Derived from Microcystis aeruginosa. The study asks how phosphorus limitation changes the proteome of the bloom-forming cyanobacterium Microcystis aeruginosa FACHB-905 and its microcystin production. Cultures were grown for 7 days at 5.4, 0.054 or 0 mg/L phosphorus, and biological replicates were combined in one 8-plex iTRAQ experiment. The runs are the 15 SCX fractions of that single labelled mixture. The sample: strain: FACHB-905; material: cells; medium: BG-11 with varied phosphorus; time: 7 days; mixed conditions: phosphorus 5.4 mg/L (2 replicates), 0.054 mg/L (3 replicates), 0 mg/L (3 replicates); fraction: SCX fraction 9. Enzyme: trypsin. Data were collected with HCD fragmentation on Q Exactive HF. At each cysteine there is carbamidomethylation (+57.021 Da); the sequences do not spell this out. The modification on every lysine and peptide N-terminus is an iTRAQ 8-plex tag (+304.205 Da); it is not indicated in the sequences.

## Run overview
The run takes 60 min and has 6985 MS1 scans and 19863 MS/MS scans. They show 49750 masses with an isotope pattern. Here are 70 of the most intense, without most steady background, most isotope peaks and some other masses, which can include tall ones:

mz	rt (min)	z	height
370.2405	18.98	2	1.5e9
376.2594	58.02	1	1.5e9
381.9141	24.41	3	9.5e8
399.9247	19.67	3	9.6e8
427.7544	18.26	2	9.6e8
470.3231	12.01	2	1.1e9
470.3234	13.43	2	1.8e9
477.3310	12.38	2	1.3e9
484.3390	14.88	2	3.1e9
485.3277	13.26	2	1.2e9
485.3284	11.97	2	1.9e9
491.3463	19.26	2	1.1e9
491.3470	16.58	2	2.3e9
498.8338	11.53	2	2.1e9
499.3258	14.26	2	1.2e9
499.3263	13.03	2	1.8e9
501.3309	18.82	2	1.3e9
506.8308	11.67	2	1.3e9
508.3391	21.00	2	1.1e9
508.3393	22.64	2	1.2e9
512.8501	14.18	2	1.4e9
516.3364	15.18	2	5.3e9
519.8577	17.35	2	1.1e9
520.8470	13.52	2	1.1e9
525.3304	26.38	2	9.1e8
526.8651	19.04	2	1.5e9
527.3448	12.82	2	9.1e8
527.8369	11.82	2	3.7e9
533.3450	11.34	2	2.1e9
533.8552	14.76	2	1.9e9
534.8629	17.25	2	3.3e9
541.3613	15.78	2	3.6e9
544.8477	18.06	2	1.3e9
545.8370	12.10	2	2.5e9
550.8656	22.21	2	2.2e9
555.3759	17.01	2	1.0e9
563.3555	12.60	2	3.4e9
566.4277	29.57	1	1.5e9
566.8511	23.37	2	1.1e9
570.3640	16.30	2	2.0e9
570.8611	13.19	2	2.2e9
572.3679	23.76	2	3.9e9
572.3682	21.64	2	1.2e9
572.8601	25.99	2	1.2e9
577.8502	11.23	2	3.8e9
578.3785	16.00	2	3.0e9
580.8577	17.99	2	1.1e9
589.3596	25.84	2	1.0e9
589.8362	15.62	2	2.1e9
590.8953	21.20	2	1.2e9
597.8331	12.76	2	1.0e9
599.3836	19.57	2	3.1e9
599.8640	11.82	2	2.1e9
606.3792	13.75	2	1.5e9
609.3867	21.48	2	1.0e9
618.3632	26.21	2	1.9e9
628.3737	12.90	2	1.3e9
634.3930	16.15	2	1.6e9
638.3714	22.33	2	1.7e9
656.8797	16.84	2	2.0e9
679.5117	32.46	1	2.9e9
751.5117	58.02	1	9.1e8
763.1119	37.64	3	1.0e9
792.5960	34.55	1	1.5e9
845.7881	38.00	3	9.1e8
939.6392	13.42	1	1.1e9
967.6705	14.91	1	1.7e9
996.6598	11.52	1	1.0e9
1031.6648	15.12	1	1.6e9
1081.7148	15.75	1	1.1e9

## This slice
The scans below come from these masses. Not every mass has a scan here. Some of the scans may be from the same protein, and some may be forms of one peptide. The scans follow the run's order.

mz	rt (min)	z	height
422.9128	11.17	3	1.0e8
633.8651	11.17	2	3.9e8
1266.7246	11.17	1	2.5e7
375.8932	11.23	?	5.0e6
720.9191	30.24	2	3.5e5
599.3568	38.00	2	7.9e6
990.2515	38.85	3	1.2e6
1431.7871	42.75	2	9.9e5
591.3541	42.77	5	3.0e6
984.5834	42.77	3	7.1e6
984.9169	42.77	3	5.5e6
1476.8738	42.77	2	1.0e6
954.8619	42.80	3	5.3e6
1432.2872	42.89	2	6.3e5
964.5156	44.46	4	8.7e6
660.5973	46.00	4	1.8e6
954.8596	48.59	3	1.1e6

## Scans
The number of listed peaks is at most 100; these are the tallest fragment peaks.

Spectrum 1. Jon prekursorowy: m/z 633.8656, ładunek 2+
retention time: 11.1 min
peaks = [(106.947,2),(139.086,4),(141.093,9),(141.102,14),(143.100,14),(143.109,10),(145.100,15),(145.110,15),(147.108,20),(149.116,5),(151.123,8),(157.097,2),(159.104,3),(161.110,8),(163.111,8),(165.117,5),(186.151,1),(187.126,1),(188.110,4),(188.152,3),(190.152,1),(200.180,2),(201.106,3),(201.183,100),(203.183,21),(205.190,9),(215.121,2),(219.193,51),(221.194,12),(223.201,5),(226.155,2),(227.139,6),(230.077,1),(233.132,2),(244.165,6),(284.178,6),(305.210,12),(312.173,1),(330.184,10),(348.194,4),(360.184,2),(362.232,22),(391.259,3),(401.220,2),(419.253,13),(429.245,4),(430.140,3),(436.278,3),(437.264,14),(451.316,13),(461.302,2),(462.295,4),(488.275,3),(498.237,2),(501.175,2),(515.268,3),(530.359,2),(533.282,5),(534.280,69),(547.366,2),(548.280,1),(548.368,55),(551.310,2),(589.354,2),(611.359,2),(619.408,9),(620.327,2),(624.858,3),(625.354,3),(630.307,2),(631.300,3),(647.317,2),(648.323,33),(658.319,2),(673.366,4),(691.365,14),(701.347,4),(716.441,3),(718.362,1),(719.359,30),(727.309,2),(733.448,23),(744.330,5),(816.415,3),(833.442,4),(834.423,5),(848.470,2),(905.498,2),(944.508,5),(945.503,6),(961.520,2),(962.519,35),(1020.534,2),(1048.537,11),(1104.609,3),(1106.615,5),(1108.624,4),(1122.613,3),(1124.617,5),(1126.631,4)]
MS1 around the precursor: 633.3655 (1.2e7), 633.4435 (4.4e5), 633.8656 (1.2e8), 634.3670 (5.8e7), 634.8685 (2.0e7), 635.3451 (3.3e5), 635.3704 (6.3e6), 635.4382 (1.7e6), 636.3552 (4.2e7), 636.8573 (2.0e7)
Peptide call: GGN(deam)NAPK - 99%
Source protein: RNA-binding protein (MAE_02510, B0JM56)
What each peak is: {"y1": 451.32, "y2": 548.37, "y3": 619.41, "y4": 733.45, "y5": 848.47, "y6": 905.50, "b1": 362.23, "b2": 419.25, "b3": 534.28, "b4": 648.32, "b5": 719.36, "b6": 816.42, "y2-H2O": 530.36, "b4-H2O": 630.31, "b4-NH3": 631.30, "b5-H2O": 701.35, "a2": 391.26, "a4": 620.33, "a5": 691.37, "p-H2O++": 624.86, "p-NH3++": 625.35, "tag ion": 305.21}

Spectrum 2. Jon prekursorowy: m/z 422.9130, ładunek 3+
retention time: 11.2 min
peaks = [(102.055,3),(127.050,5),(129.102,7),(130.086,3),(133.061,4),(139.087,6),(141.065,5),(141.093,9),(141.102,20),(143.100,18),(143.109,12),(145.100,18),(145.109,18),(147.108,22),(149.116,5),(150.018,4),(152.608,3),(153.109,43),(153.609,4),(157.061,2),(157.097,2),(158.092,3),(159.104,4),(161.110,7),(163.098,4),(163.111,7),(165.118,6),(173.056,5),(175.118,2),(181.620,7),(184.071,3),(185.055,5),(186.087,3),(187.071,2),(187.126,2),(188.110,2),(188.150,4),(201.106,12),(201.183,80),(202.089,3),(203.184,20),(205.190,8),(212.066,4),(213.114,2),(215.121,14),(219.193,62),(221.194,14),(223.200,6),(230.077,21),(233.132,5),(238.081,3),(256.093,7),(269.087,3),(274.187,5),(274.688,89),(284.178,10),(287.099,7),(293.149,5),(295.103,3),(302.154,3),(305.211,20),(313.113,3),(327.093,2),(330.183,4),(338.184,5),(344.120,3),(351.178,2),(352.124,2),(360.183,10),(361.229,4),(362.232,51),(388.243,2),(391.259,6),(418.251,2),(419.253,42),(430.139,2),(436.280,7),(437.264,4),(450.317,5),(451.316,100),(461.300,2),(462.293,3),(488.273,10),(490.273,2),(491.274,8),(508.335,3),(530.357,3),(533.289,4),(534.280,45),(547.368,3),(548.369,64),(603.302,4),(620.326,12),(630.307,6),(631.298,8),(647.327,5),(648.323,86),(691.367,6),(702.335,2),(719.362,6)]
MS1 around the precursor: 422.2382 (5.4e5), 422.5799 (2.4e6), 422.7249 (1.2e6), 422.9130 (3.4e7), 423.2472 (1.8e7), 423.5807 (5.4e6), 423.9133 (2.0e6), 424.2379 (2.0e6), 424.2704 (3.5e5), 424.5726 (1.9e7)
Same neutral mass as scan 1, in a different charge state and at about the same time. Shared peaks include scan 1's b1, b2, b3, b4, b5, y1 and y2.
Peptide call: GGN(deam)NAPK - 95%
Source protein: RNA-binding protein (MAE_02510, B0JM56)
What each peak is: {"y1": 451.32, "y2": 548.37, "y2++": 274.69, "b1": 362.23, "b2": 419.25, "b3": 534.28, "b4": 648.32, "b5": 719.36, "y2-H2O": 530.36, "b4-H2O": 630.31, "b4-NH3": 631.30, "b5-NH3": 702.34, "a2": 391.26, "a4": 620.33, "a5": 691.37, "int(NA-CO)": 158.09, "int(GN(deam))": 173.06, "int(NA)": 186.09, "int(N(deam)N)": 230.08, "int(GN(deam)N)": 287.10, "tag ion": 305.21}

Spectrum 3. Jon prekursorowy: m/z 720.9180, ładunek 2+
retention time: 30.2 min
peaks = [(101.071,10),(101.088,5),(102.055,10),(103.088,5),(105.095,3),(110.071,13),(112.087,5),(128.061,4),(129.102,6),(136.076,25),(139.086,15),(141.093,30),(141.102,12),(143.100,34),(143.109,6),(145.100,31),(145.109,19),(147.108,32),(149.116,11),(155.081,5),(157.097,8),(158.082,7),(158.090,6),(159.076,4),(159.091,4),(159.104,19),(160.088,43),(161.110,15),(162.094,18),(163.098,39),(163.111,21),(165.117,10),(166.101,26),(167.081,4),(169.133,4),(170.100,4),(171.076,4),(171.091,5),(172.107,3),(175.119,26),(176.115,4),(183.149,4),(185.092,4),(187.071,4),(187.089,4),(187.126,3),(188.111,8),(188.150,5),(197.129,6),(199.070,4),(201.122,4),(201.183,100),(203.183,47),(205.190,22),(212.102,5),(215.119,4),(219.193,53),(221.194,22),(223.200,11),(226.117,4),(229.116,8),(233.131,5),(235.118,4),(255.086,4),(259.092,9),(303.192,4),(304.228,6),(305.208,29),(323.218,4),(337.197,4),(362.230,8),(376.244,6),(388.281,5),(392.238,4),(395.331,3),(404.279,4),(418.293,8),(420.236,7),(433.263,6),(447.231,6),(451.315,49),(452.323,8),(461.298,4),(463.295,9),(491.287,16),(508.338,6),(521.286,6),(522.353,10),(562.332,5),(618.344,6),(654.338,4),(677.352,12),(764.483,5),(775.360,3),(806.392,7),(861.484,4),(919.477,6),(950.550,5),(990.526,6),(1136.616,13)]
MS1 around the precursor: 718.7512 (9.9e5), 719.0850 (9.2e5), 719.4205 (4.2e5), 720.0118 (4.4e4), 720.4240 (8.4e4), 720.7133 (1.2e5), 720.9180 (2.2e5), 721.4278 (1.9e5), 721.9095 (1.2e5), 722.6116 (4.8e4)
Peptide call: WAN(deam)ELAK - 65%
Source protein: RNA-binding protein (MAE_02510, B0JM56), if the peptide is right
What each peak is: {"y1": 451.32, "y2": 522.35, "y4": 764.48, "y6": 950.55, "b1": 491.29, "b2": 562.33, "b3": 677.35, "b4": 806.39, "b5": 919.48, "b6": 990.53, "y5-H2O": 861.48, "a1": 463.30, "E immonium": 102.06, "W immonium": 159.09, "tag ion": 305.21}

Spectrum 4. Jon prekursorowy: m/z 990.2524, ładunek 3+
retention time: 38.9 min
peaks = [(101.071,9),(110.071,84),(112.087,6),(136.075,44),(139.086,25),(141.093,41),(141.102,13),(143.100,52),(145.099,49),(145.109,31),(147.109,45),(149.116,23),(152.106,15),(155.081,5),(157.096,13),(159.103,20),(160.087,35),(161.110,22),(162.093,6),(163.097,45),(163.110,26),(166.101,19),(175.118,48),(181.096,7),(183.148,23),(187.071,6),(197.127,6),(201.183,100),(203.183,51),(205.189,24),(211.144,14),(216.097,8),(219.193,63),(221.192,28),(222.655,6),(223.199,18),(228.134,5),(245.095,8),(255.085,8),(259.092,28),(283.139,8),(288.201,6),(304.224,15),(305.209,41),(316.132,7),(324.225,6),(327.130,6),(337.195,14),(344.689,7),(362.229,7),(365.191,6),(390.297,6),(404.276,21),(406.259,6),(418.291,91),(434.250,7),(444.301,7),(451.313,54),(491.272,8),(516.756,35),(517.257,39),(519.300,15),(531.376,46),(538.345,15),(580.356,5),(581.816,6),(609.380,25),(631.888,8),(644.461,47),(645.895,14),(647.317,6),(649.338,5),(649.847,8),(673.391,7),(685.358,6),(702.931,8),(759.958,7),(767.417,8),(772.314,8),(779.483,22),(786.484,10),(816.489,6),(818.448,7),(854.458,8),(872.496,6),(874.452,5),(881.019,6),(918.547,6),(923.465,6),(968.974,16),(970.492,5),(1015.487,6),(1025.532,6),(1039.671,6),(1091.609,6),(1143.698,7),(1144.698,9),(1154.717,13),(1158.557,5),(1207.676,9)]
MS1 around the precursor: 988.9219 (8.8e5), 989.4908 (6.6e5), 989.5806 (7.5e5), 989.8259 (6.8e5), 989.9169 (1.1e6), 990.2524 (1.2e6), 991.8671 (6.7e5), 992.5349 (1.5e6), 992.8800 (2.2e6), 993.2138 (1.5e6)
Peptide call: LIIPANINHLNLEPM(ox)AIGIASK via the M+2 peak - 50% or LIIPANINHLN(deam)LEPM(ox)AIGIASK via the M+1 peak - 20% or LIIPANIN(deam)HLNLEPM(ox)AIGIASK via the M+1 peak - 5%
The extra dalton could be deamidation or an isotope peak.
Source protein: Phosphomethylpyrimidine synthase (thiC, B0JSK4), if the peptide is right
What each peak is for the first candidate: {"y1": 451.31, "y2": 538.35, "y3": 609.38, "y5": 779.48, "y9": 1207.68, "b1": 418.29, "b2": 531.38, "b3": 644.46, "b7": 1039.67, "b9++": 645.90, "y9-CH4SO": 1143.70, "a1": 390.30, "int(PAN)": 283.14, "int(PM(ox)A)": 316.13, "int(IIP)": 324.23, "int(INH)": 365.19, "int(PANINH)": 647.32, "H immonium": 110.07, "tag ion": 305.21, "y9-CH4SO 13C": 1144.70}

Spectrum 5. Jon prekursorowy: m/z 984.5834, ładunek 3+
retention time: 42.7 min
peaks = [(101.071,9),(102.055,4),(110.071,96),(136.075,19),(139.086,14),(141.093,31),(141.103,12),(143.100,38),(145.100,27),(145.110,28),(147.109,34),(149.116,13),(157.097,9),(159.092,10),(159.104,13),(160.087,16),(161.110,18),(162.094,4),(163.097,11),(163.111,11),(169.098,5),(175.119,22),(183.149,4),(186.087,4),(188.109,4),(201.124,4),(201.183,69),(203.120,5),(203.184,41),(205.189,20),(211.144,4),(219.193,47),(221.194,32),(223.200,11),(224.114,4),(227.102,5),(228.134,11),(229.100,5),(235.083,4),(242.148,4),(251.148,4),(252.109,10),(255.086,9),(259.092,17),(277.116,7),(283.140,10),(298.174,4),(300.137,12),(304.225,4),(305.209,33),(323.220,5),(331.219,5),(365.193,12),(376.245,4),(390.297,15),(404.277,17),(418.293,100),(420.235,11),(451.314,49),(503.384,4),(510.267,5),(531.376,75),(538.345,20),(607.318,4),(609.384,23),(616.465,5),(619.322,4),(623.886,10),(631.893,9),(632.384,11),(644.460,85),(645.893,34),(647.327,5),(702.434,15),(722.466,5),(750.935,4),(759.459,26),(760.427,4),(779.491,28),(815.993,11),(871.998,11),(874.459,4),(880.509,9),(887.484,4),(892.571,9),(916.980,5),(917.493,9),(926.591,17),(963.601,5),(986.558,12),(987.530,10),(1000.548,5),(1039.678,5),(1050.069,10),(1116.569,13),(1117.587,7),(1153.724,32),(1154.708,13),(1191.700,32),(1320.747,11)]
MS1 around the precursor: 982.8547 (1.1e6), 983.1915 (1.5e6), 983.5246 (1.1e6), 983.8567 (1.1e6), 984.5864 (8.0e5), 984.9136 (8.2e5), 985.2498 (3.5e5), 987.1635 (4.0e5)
Peptide call: LIIPANINHLNLEPMAIGIASK via the M+1 peak - 99%
Source protein: Phosphomethylpyrimidine synthase (thiC, B0JSK4)
What each peak is: {"y1": 451.31, "y2": 538.35, "y3": 609.38, "y4": 722.47, "y5": 779.49, "y6": 892.57, "y7": 963.60, "y9": 1191.70, "y10": 1320.75, "b1": 418.29, "b2": 531.38, "b3": 644.46, "b6": 926.59, "b7": 1039.68, "b8": 1153.72, "b9++": 645.89, "b10++": 702.43, "b11++": 759.46, "b12++": 815.99, "b13++": 880.51, "b11-NH3++": 750.94, "b13-NH3++": 872.00, "a1": 390.30, "a2": 503.38, "a3": 616.47, "int(PA-CO)": 141.10, "int(PA)": 169.10, "int(IP-CO)": 183.15, "int(AN)": 186.09, "int(IP)": 211.14, "int(NH-CO)": 224.11, "int(EP)": 227.10, "int(NI)": 228.13, "int(PM)": 229.10, "int(AIG)": 242.15, "int(HL)": 251.15, "int(NH)": 252.11, "int(PAN)": 283.14, "int(PMA)": 300.14, "int(INH)": 365.19, "int(PANIN)": 510.27, "int(PANINH)": 647.33, "E immonium": 102.06, "H immonium": 110.07, "tag ion": 305.21}

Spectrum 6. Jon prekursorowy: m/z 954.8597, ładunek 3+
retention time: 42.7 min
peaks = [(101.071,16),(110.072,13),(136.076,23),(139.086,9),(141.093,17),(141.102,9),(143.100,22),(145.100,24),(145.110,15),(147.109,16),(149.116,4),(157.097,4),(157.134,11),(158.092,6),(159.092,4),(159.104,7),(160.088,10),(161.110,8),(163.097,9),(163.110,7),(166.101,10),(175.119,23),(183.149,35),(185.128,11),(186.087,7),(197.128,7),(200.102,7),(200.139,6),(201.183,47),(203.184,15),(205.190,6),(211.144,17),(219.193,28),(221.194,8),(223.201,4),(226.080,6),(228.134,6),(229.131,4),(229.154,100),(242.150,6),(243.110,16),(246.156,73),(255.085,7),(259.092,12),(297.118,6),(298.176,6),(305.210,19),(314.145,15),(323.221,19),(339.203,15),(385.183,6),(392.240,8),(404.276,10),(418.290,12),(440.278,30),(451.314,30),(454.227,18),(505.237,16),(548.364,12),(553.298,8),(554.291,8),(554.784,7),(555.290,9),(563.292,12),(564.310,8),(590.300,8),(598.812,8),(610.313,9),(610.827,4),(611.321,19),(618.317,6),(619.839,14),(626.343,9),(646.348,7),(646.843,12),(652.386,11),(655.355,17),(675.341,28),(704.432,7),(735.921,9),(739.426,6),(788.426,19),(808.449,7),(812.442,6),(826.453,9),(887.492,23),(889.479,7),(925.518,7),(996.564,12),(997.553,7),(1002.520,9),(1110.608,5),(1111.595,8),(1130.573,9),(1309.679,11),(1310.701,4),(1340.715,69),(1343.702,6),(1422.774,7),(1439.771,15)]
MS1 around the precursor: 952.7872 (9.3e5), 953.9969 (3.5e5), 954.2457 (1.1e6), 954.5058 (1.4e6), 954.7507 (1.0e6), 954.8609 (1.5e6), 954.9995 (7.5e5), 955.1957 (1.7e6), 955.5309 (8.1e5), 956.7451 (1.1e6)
Peptide call: LAYSSVANQAIVPLQDVLGLGSDAR via the M+1 peak - 99%
Source protein: 4-alpha-glucanotransferase (MAE_54130, B0JGG9)
What each peak is: {"y1": 175.12, "y2": 246.16, "y5": 505.24, "y6": 618.32, "y7": 675.34, "y8": 788.43, "y9": 887.49, "y10": 1002.52, "y11": 1130.57, "y13": 1340.72, "y14": 1439.77, "y16++": 812.44, "b1": 418.29, "b3": 652.39, "b4": 739.43, "b5": 826.45, "b6": 925.52, "b7": 996.56, "b8": 1110.61, "b11": 1422.77, "y1-NH3": 158.09, "y2-NH3": 229.13, "b5-H2O": 808.45, "int(GLG)": 228.13, "int(ANQ)": 314.15, "int(PLQ)": 339.20, "int(ANQA)": 385.18, "int(PLQD)": 454.23, "int(PLQDV)": 553.30, "Q immonium": 101.07, "Y immonium": 136.08, "tag ion": 305.21}

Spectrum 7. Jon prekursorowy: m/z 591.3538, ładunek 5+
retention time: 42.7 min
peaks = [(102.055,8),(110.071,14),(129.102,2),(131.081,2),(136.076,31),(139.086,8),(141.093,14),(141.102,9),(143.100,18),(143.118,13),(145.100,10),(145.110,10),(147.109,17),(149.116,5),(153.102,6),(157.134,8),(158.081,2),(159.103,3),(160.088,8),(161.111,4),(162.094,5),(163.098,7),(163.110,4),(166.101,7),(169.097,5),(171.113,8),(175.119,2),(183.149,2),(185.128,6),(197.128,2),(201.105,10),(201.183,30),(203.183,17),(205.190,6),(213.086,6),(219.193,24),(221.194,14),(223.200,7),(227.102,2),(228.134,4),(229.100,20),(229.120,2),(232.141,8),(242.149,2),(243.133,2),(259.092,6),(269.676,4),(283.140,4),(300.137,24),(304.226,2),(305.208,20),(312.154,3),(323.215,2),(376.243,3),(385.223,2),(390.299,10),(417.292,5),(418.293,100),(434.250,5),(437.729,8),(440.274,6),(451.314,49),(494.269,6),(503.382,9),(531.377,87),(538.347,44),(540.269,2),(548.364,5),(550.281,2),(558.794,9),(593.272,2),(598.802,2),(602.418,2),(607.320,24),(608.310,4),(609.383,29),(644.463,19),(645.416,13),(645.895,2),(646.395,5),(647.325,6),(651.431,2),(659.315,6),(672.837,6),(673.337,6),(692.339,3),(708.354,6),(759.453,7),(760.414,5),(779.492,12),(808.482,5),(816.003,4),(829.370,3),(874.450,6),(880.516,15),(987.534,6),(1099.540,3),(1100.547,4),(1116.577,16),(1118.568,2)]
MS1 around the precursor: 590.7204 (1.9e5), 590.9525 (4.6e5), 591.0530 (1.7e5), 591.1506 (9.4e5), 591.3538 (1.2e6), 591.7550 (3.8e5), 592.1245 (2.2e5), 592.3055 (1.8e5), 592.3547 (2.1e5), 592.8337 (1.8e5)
Peptide call: LIIPANINHLNLEPMAIGIASK via the M+2 peak - 99%
Source protein: Phosphomethylpyrimidine synthase (thiC, B0JSK4)
What each peak is: {"y1": 451.31, "y2": 538.35, "y2++": 269.68, "y3": 609.38, "y5": 779.49, "b1": 418.29, "b2": 531.38, "b3": 644.46, "b9++": 645.90, "b11++": 759.45, "b12++": 816.00, "b13++": 880.52, "a1": 390.30, "a2": 503.38, "int(AIG)": 242.15, "int(PAN)": 283.14, "int(PMA)": 300.14, "int(PANINH)": 647.33, "E immonium": 102.06, "H immonium": 110.07, "tag ion": 305.21, "b9++ 13C": 646.40}

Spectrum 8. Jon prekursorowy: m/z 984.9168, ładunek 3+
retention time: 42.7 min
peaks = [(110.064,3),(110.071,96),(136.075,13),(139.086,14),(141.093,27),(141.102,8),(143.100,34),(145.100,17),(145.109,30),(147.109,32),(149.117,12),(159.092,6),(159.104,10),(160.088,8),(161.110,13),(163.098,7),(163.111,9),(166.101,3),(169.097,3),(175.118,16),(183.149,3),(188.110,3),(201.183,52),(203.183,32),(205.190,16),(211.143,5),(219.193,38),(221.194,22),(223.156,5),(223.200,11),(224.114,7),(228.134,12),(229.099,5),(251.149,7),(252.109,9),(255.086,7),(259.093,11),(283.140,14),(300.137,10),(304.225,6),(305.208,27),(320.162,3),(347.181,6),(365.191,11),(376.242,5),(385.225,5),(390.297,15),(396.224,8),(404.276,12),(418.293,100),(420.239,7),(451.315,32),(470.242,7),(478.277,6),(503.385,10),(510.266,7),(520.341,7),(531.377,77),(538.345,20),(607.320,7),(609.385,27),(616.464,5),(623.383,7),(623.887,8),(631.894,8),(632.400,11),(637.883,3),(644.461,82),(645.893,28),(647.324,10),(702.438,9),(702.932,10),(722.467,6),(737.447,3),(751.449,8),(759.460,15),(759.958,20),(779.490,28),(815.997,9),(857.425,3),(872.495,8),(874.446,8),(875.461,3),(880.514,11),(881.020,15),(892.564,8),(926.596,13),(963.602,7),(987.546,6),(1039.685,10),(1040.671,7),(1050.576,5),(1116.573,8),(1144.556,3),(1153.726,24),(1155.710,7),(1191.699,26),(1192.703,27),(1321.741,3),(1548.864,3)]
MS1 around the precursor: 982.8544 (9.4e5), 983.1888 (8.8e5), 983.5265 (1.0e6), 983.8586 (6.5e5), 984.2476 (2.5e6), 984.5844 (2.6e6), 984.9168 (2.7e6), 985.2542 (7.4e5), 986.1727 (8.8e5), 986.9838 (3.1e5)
Peptide call: LIIPANINHLNLEPMAIGIASK via the M+2 peak - 98%
Source protein: Phosphomethylpyrimidine synthase (thiC, B0JSK4)
What each peak is: {"y1": 451.32, "y2": 538.35, "y3": 609.39, "y4": 722.47, "y5": 779.49, "y6": 892.56, "y7": 963.60, "y9": 1191.70, "b1": 418.29, "b2": 531.38, "b3": 644.46, "b6": 926.60, "b7": 1039.69, "b8": 1153.73, "b9++": 645.89, "b10++": 702.44, "b11++": 759.46, "b12++": 816.00, "b13++": 880.51, "y2-H2O": 520.34, "a1": 390.30, "a2": 503.39, "a3": 616.46, "int(PA-CO)": 141.10, "int(PA)": 169.10, "int(IP-CO)": 183.15, "int(IP)": 211.14, "int(HL-CO)": 223.16, "int(NH-CO)": 224.11, "int(NI)": 228.13, "int(PM)": 229.10, "int(HL)": 251.15, "int(NH)": 252.11, "int(PAN)": 283.14, "int(PMA)": 300.14, "int(INH)": 365.19, "int(IPAN)": 396.22, "int(PMAIG)": 470.24, "int(INHL)": 478.28, "int(PANIN)": 510.27, "int(PANINH)": 647.32, "H immonium": 110.07, "tag ion": 305.21, "b11++ 13C": 759.96, "b13++ 13C": 881.02, "y9 13C": 1192.70}

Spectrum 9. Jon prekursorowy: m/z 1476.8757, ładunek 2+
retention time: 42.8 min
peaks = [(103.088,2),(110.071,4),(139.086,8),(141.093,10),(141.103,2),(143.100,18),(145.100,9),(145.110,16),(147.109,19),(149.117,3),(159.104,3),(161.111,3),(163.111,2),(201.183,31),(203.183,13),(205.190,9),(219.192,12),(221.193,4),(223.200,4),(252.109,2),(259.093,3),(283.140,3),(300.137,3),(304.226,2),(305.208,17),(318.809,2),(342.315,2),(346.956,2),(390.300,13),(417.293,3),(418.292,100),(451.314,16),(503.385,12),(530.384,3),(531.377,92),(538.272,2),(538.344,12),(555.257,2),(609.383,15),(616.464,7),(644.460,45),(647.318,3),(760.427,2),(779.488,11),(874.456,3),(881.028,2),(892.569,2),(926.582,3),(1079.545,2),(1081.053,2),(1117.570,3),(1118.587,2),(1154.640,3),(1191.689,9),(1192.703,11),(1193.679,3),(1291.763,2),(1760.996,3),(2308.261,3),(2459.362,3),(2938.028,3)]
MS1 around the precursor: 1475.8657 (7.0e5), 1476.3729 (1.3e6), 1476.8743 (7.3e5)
Peptide call: LIIPANIN(deam)HLNLEPMAIGIASK via the M+1 peak - 80%
Source protein: Phosphomethylpyrimidine synthase (thiC, B0JSK4), if the peptide is right
What each peak is: {"y1": 451.31, "y2": 538.34, "y3": 609.38, "y5": 779.49, "y6": 892.57, "y9": 1191.69, "y19": 2308.26, "y19++": 1154.64, "b1": 418.29, "b2": 531.38, "b3": 644.46, "b6": 926.58, "b9": 1291.76, "b13": 1761.00, "a1": 390.30, "a2": 503.39, "a3": 616.46, "int(PAN)": 283.14, "int(PMA)": 300.14, "H immonium": 110.07, "tag ion": 305.21, "y9 13C": 1192.70}

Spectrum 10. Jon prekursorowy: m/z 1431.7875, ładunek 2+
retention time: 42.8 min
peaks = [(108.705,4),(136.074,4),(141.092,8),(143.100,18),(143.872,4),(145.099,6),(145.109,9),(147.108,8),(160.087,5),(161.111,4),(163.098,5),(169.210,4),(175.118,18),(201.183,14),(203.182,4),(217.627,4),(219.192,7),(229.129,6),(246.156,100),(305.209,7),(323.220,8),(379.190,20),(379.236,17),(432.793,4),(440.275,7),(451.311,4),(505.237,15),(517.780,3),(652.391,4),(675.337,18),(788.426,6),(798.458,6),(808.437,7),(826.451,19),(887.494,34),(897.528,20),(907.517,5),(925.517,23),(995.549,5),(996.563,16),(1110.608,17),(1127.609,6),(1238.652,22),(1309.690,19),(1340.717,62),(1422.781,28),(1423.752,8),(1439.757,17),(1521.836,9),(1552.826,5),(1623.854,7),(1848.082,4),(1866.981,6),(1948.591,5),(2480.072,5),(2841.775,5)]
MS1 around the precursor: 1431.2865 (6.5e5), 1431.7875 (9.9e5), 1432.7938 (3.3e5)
Peptide call: LAYSSVANQAIVPLQDVLGLGSDAR via the M+1 peak - 99%
Source protein: 4-alpha-glucanotransferase (MAE_54130, B0JGG9)
What each peak is: {"y1": 175.12, "y2": 246.16, "y5": 505.24, "y7": 675.34, "y8": 788.43, "y9": 887.49, "y13": 1340.72, "y14": 1439.76, "b3": 652.39, "b5": 826.45, "b6": 925.52, "b7": 996.56, "b8": 1110.61, "b9": 1238.65, "b10": 1309.69, "b11": 1422.78, "b12": 1521.84, "y2-NH3": 229.13, "b5-H2O": 808.44, "b6-H2O": 907.52, "a5": 798.46, "a6": 897.53, "Y immonium": 136.07, "tag ion": 305.21}

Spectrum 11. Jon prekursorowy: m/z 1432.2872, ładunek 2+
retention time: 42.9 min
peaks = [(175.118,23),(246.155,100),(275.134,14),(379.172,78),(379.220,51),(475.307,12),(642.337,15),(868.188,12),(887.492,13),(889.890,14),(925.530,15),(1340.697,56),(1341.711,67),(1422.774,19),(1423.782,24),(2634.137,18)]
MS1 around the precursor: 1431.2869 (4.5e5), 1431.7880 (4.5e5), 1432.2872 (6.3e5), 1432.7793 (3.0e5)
Peptide call: LAYSSVANQAIVPLQDVLGLGSDAR via the M+2 peak - 85%
Source protein: 4-alpha-glucanotransferase (MAE_54130, B0JGG9)
What each peak is: {"y1": 175.12, "y2": 246.16, "y9": 887.49, "y13": 1340.70, "b6": 925.53, "b11": 1422.77, "y13 13C": 1341.71, "b11 13C": 1423.78}

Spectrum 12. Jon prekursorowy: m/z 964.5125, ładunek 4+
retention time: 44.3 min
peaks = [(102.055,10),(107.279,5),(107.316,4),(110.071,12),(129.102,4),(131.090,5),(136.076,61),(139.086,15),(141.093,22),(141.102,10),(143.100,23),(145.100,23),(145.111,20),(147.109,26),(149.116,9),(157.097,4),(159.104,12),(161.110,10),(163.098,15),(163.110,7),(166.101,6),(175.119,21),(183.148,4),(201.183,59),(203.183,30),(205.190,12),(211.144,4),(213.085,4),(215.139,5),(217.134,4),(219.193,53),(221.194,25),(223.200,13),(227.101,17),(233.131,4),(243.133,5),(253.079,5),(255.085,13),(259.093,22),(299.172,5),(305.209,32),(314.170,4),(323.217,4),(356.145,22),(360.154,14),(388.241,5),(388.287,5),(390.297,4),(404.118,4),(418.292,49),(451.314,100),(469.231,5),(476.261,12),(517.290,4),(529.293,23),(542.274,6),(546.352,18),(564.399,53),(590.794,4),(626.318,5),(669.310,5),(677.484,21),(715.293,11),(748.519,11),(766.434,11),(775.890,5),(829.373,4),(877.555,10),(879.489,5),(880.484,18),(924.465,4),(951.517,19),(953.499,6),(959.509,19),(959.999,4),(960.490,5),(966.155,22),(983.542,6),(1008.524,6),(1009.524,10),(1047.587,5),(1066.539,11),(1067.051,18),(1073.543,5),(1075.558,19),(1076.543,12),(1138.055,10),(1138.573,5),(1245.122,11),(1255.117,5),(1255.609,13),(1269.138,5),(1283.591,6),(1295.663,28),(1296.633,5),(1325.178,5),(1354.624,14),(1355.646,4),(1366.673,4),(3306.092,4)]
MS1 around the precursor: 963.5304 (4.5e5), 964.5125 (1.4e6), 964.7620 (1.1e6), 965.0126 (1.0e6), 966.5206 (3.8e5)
Peptide call: IQGYNAGCDAYLSKPFDPEELEALIK via the M+1 peak - 80%
Source protein: Two component transcriptional regulator (MAE_17560, B0JW98), if the peptide is right
What each peak is: {"y1": 451.31, "y2": 564.40, "y3": 677.48, "y4": 748.52, "y5": 877.56, "b1": 418.29, "b2": 546.35, "b4": 766.43, "b5": 880.48, "b6": 951.52, "b7": 1008.52, "b9": 1283.59, "b10": 1354.62, "b14++": 1075.56, "b17++": 1255.12, "b14-H2O++": 1066.54, "b14-NH3++": 1067.05, "a1": 390.30, "p-NH3++++": 960.00, "int(LEA)": 314.17, "int(PEE)": 356.15, "int(PFD)": 360.15, "int(AGCD)": 404.12, "int(PFDPEE)": 715.29, "E immonium": 102.06, "Y immonium": 136.08, "tag ion": 305.21, "b7 13C": 1009.52, "b17++ 13C": 1255.61}

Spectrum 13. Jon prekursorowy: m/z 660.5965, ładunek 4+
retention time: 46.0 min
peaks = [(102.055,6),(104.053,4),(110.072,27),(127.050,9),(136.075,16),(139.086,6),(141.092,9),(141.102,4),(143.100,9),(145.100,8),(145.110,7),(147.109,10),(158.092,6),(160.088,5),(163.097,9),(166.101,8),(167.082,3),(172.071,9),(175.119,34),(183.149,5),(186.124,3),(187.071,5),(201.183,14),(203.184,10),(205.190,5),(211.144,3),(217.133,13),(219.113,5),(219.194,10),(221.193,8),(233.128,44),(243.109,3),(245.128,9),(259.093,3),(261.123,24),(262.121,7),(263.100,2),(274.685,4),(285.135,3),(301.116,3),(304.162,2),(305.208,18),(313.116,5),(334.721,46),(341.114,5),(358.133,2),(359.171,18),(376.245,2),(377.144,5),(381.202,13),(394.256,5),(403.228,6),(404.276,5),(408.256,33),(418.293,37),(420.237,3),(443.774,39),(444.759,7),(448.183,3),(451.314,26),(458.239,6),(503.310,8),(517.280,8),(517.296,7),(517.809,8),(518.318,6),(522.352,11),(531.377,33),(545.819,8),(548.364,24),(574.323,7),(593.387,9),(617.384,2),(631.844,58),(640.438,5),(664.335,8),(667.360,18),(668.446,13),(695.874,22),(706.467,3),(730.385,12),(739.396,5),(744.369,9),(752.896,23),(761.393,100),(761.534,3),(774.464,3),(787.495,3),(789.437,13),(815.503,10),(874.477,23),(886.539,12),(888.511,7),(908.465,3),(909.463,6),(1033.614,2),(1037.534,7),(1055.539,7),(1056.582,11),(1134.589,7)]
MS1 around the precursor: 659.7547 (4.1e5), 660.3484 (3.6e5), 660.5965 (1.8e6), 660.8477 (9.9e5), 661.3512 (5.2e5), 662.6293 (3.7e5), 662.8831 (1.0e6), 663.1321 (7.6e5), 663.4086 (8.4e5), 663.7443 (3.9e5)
Peptide call: ILHFAFGGDAGNPYLPFNVER via the M+1 peak - 98%
Source protein: 4-alpha-glucanotransferase (MAE_54130, B0JGG9)
What each peak is: {"y1": 175.12, "y2": 304.16, "y3": 403.23, "y4": 517.28, "y5": 664.34, "y6": 761.39, "y6++": 381.20, "y7": 874.48, "y8": 1037.53, "y9": 1134.59, "b1": 418.29, "b2": 531.38, "b3": 668.45, "b3++": 334.72, "b4": 815.50, "b4++": 408.26, "b5": 886.54, "b5++": 443.77, "b6": 1033.61, "b7++": 545.82, "b8++": 574.32, "b9++": 631.84, "b10++": 667.36, "b11++": 695.87, "b12++": 752.90, "y1-NH3": 158.09, "y6-NH3": 744.37, "a3": 640.44, "int(GN)": 172.07, "int(LP-CO)": 183.15, "int(DA)": 187.07, "int(LP)": 211.14, "int(PF-CO)": 217.13, "int(FA)": 219.11, "int(PY-CO)": 233.13, "int(AGN)": 243.11, "int(PF)": 245.13, "int(PY)": 261.12, "int(HF)": 285.14, "int(GGDA)": 301.12, "int(DAGN)": 358.13, "int(PFN)": 359.17, "int(FGGD)": 377.14, "int(PFNV)": 458.24, "E immonium": 102.06, "H immonium": 110.07, "Y immonium": 136.08}

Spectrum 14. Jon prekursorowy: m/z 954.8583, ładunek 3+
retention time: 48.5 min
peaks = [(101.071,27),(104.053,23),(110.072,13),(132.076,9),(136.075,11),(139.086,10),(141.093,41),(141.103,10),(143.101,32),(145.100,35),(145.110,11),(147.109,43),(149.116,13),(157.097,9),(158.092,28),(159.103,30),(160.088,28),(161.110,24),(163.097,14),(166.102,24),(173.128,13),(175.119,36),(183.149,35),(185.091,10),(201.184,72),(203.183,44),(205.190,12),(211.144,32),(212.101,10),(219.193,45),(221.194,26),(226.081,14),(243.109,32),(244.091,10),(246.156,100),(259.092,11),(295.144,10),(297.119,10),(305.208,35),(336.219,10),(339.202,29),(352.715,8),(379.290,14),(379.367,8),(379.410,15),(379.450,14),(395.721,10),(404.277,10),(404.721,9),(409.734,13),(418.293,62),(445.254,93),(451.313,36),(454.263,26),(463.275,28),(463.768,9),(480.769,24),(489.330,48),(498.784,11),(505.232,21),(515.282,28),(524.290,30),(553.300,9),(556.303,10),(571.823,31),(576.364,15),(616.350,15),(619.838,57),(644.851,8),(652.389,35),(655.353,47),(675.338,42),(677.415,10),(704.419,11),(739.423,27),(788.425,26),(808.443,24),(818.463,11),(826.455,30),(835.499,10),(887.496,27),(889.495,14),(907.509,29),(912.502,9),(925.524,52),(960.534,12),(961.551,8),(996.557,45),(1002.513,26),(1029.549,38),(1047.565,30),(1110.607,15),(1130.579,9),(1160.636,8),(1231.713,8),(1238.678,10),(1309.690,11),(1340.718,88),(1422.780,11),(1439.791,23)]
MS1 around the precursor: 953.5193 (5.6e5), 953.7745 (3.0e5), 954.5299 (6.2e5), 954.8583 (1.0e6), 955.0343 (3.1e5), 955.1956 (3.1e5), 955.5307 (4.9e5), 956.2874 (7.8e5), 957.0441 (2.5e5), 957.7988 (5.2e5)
Peptide call: LAYSSVANQAIVPLQDVLGLGSDAR via the M+1 peak - 99%
Source protein: 4-alpha-glucanotransferase (MAE_54130, B0JGG9)
What each peak is: {"y1": 175.12, "y2": 246.16, "y5": 505.23, "y7": 675.34, "y8": 788.43, "y9": 887.50, "y10": 1002.51, "y11": 1130.58, "y13": 1340.72, "y14": 1439.79, "b1": 418.29, "b2": 489.33, "b3": 652.39, "b4": 739.42, "b5": 826.46, "b6": 925.52, "b7": 996.56, "b8": 1110.61, "b9": 1238.68, "b10": 1309.69, "b11": 1422.78, "y1-NH3": 158.09, "b5-H2O": 808.44, "b6-H2O": 907.51, "int(PLQ)": 339.20, "Q immonium": 101.07, "Y immonium": 136.08, "tag ion": 305.21}

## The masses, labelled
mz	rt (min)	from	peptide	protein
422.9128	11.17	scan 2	GGN(deam)NAPK	RNA-binding protein (B0JM56)
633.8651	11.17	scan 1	GGN(deam)NAPK	RNA-binding protein (B0JM56)
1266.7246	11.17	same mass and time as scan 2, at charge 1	GGN(deam)NAPK	RNA-binding protein (B0JM56)
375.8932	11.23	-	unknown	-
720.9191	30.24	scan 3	WAN(deam)ELAK (uncertain)	RNA-binding protein (B0JM56), if the peptide is right
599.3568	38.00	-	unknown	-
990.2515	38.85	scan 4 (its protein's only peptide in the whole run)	LIIPANINHLNLEPM(ox)AIGIASK via the M+2 peak (uncertain)	thiC, if the peptide is right (rests on one peptide)
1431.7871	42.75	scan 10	LAYSSVANQAIVPLQDVLGLGSDAR via the M+1 peak	4-alpha-glucanotransferase (B0JGG9)
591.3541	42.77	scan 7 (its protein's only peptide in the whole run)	LIIPANINHLNLEPMAIGIASK via the M+2 peak	thiC (rests on one peptide)
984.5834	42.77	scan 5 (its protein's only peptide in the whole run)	LIIPANINHLNLEPMAIGIASK via the M+1 peak	thiC (rests on one peptide)
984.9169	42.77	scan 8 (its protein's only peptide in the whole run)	LIIPANINHLNLEPMAIGIASK via the M+2 peak	thiC (rests on one peptide)
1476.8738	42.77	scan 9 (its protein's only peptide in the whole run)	LIIPANIN(deam)HLNLEPMAIGIASK via the M+1 peak (uncertain)	thiC, if the peptide is right (rests on one peptide)
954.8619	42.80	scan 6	LAYSSVANQAIVPLQDVLGLGSDAR via the M+1 peak	4-alpha-glucanotransferase (B0JGG9)
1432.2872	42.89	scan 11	LAYSSVANQAIVPLQDVLGLGSDAR via the M+2 peak	4-alpha-glucanotransferase (B0JGG9)
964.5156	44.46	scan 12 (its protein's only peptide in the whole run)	IQGYNAGCDAYLSKPFDPEELEALIK via the M+1 peak (uncertain)	Two component transcriptional regulator (B0JW98), if the peptide is right (rests on one peptide)
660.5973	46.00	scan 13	ILHFAFGGDAGNPYLPFNVER via the M+1 peak	4-alpha-glucanotransferase (B0JGG9)
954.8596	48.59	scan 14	LAYSSVANQAIVPLQDVLGLGSDAR via the M+1 peak	4-alpha-glucanotransferase (B0JGG9)

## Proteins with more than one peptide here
- Scans 6, 10, 11, 13 and 14: 2 peptides of 4-alpha-glucanotransferase (MAE_54130, B0JGG9). These scans cover residues 368-388 and 437-461 of its 500 residues.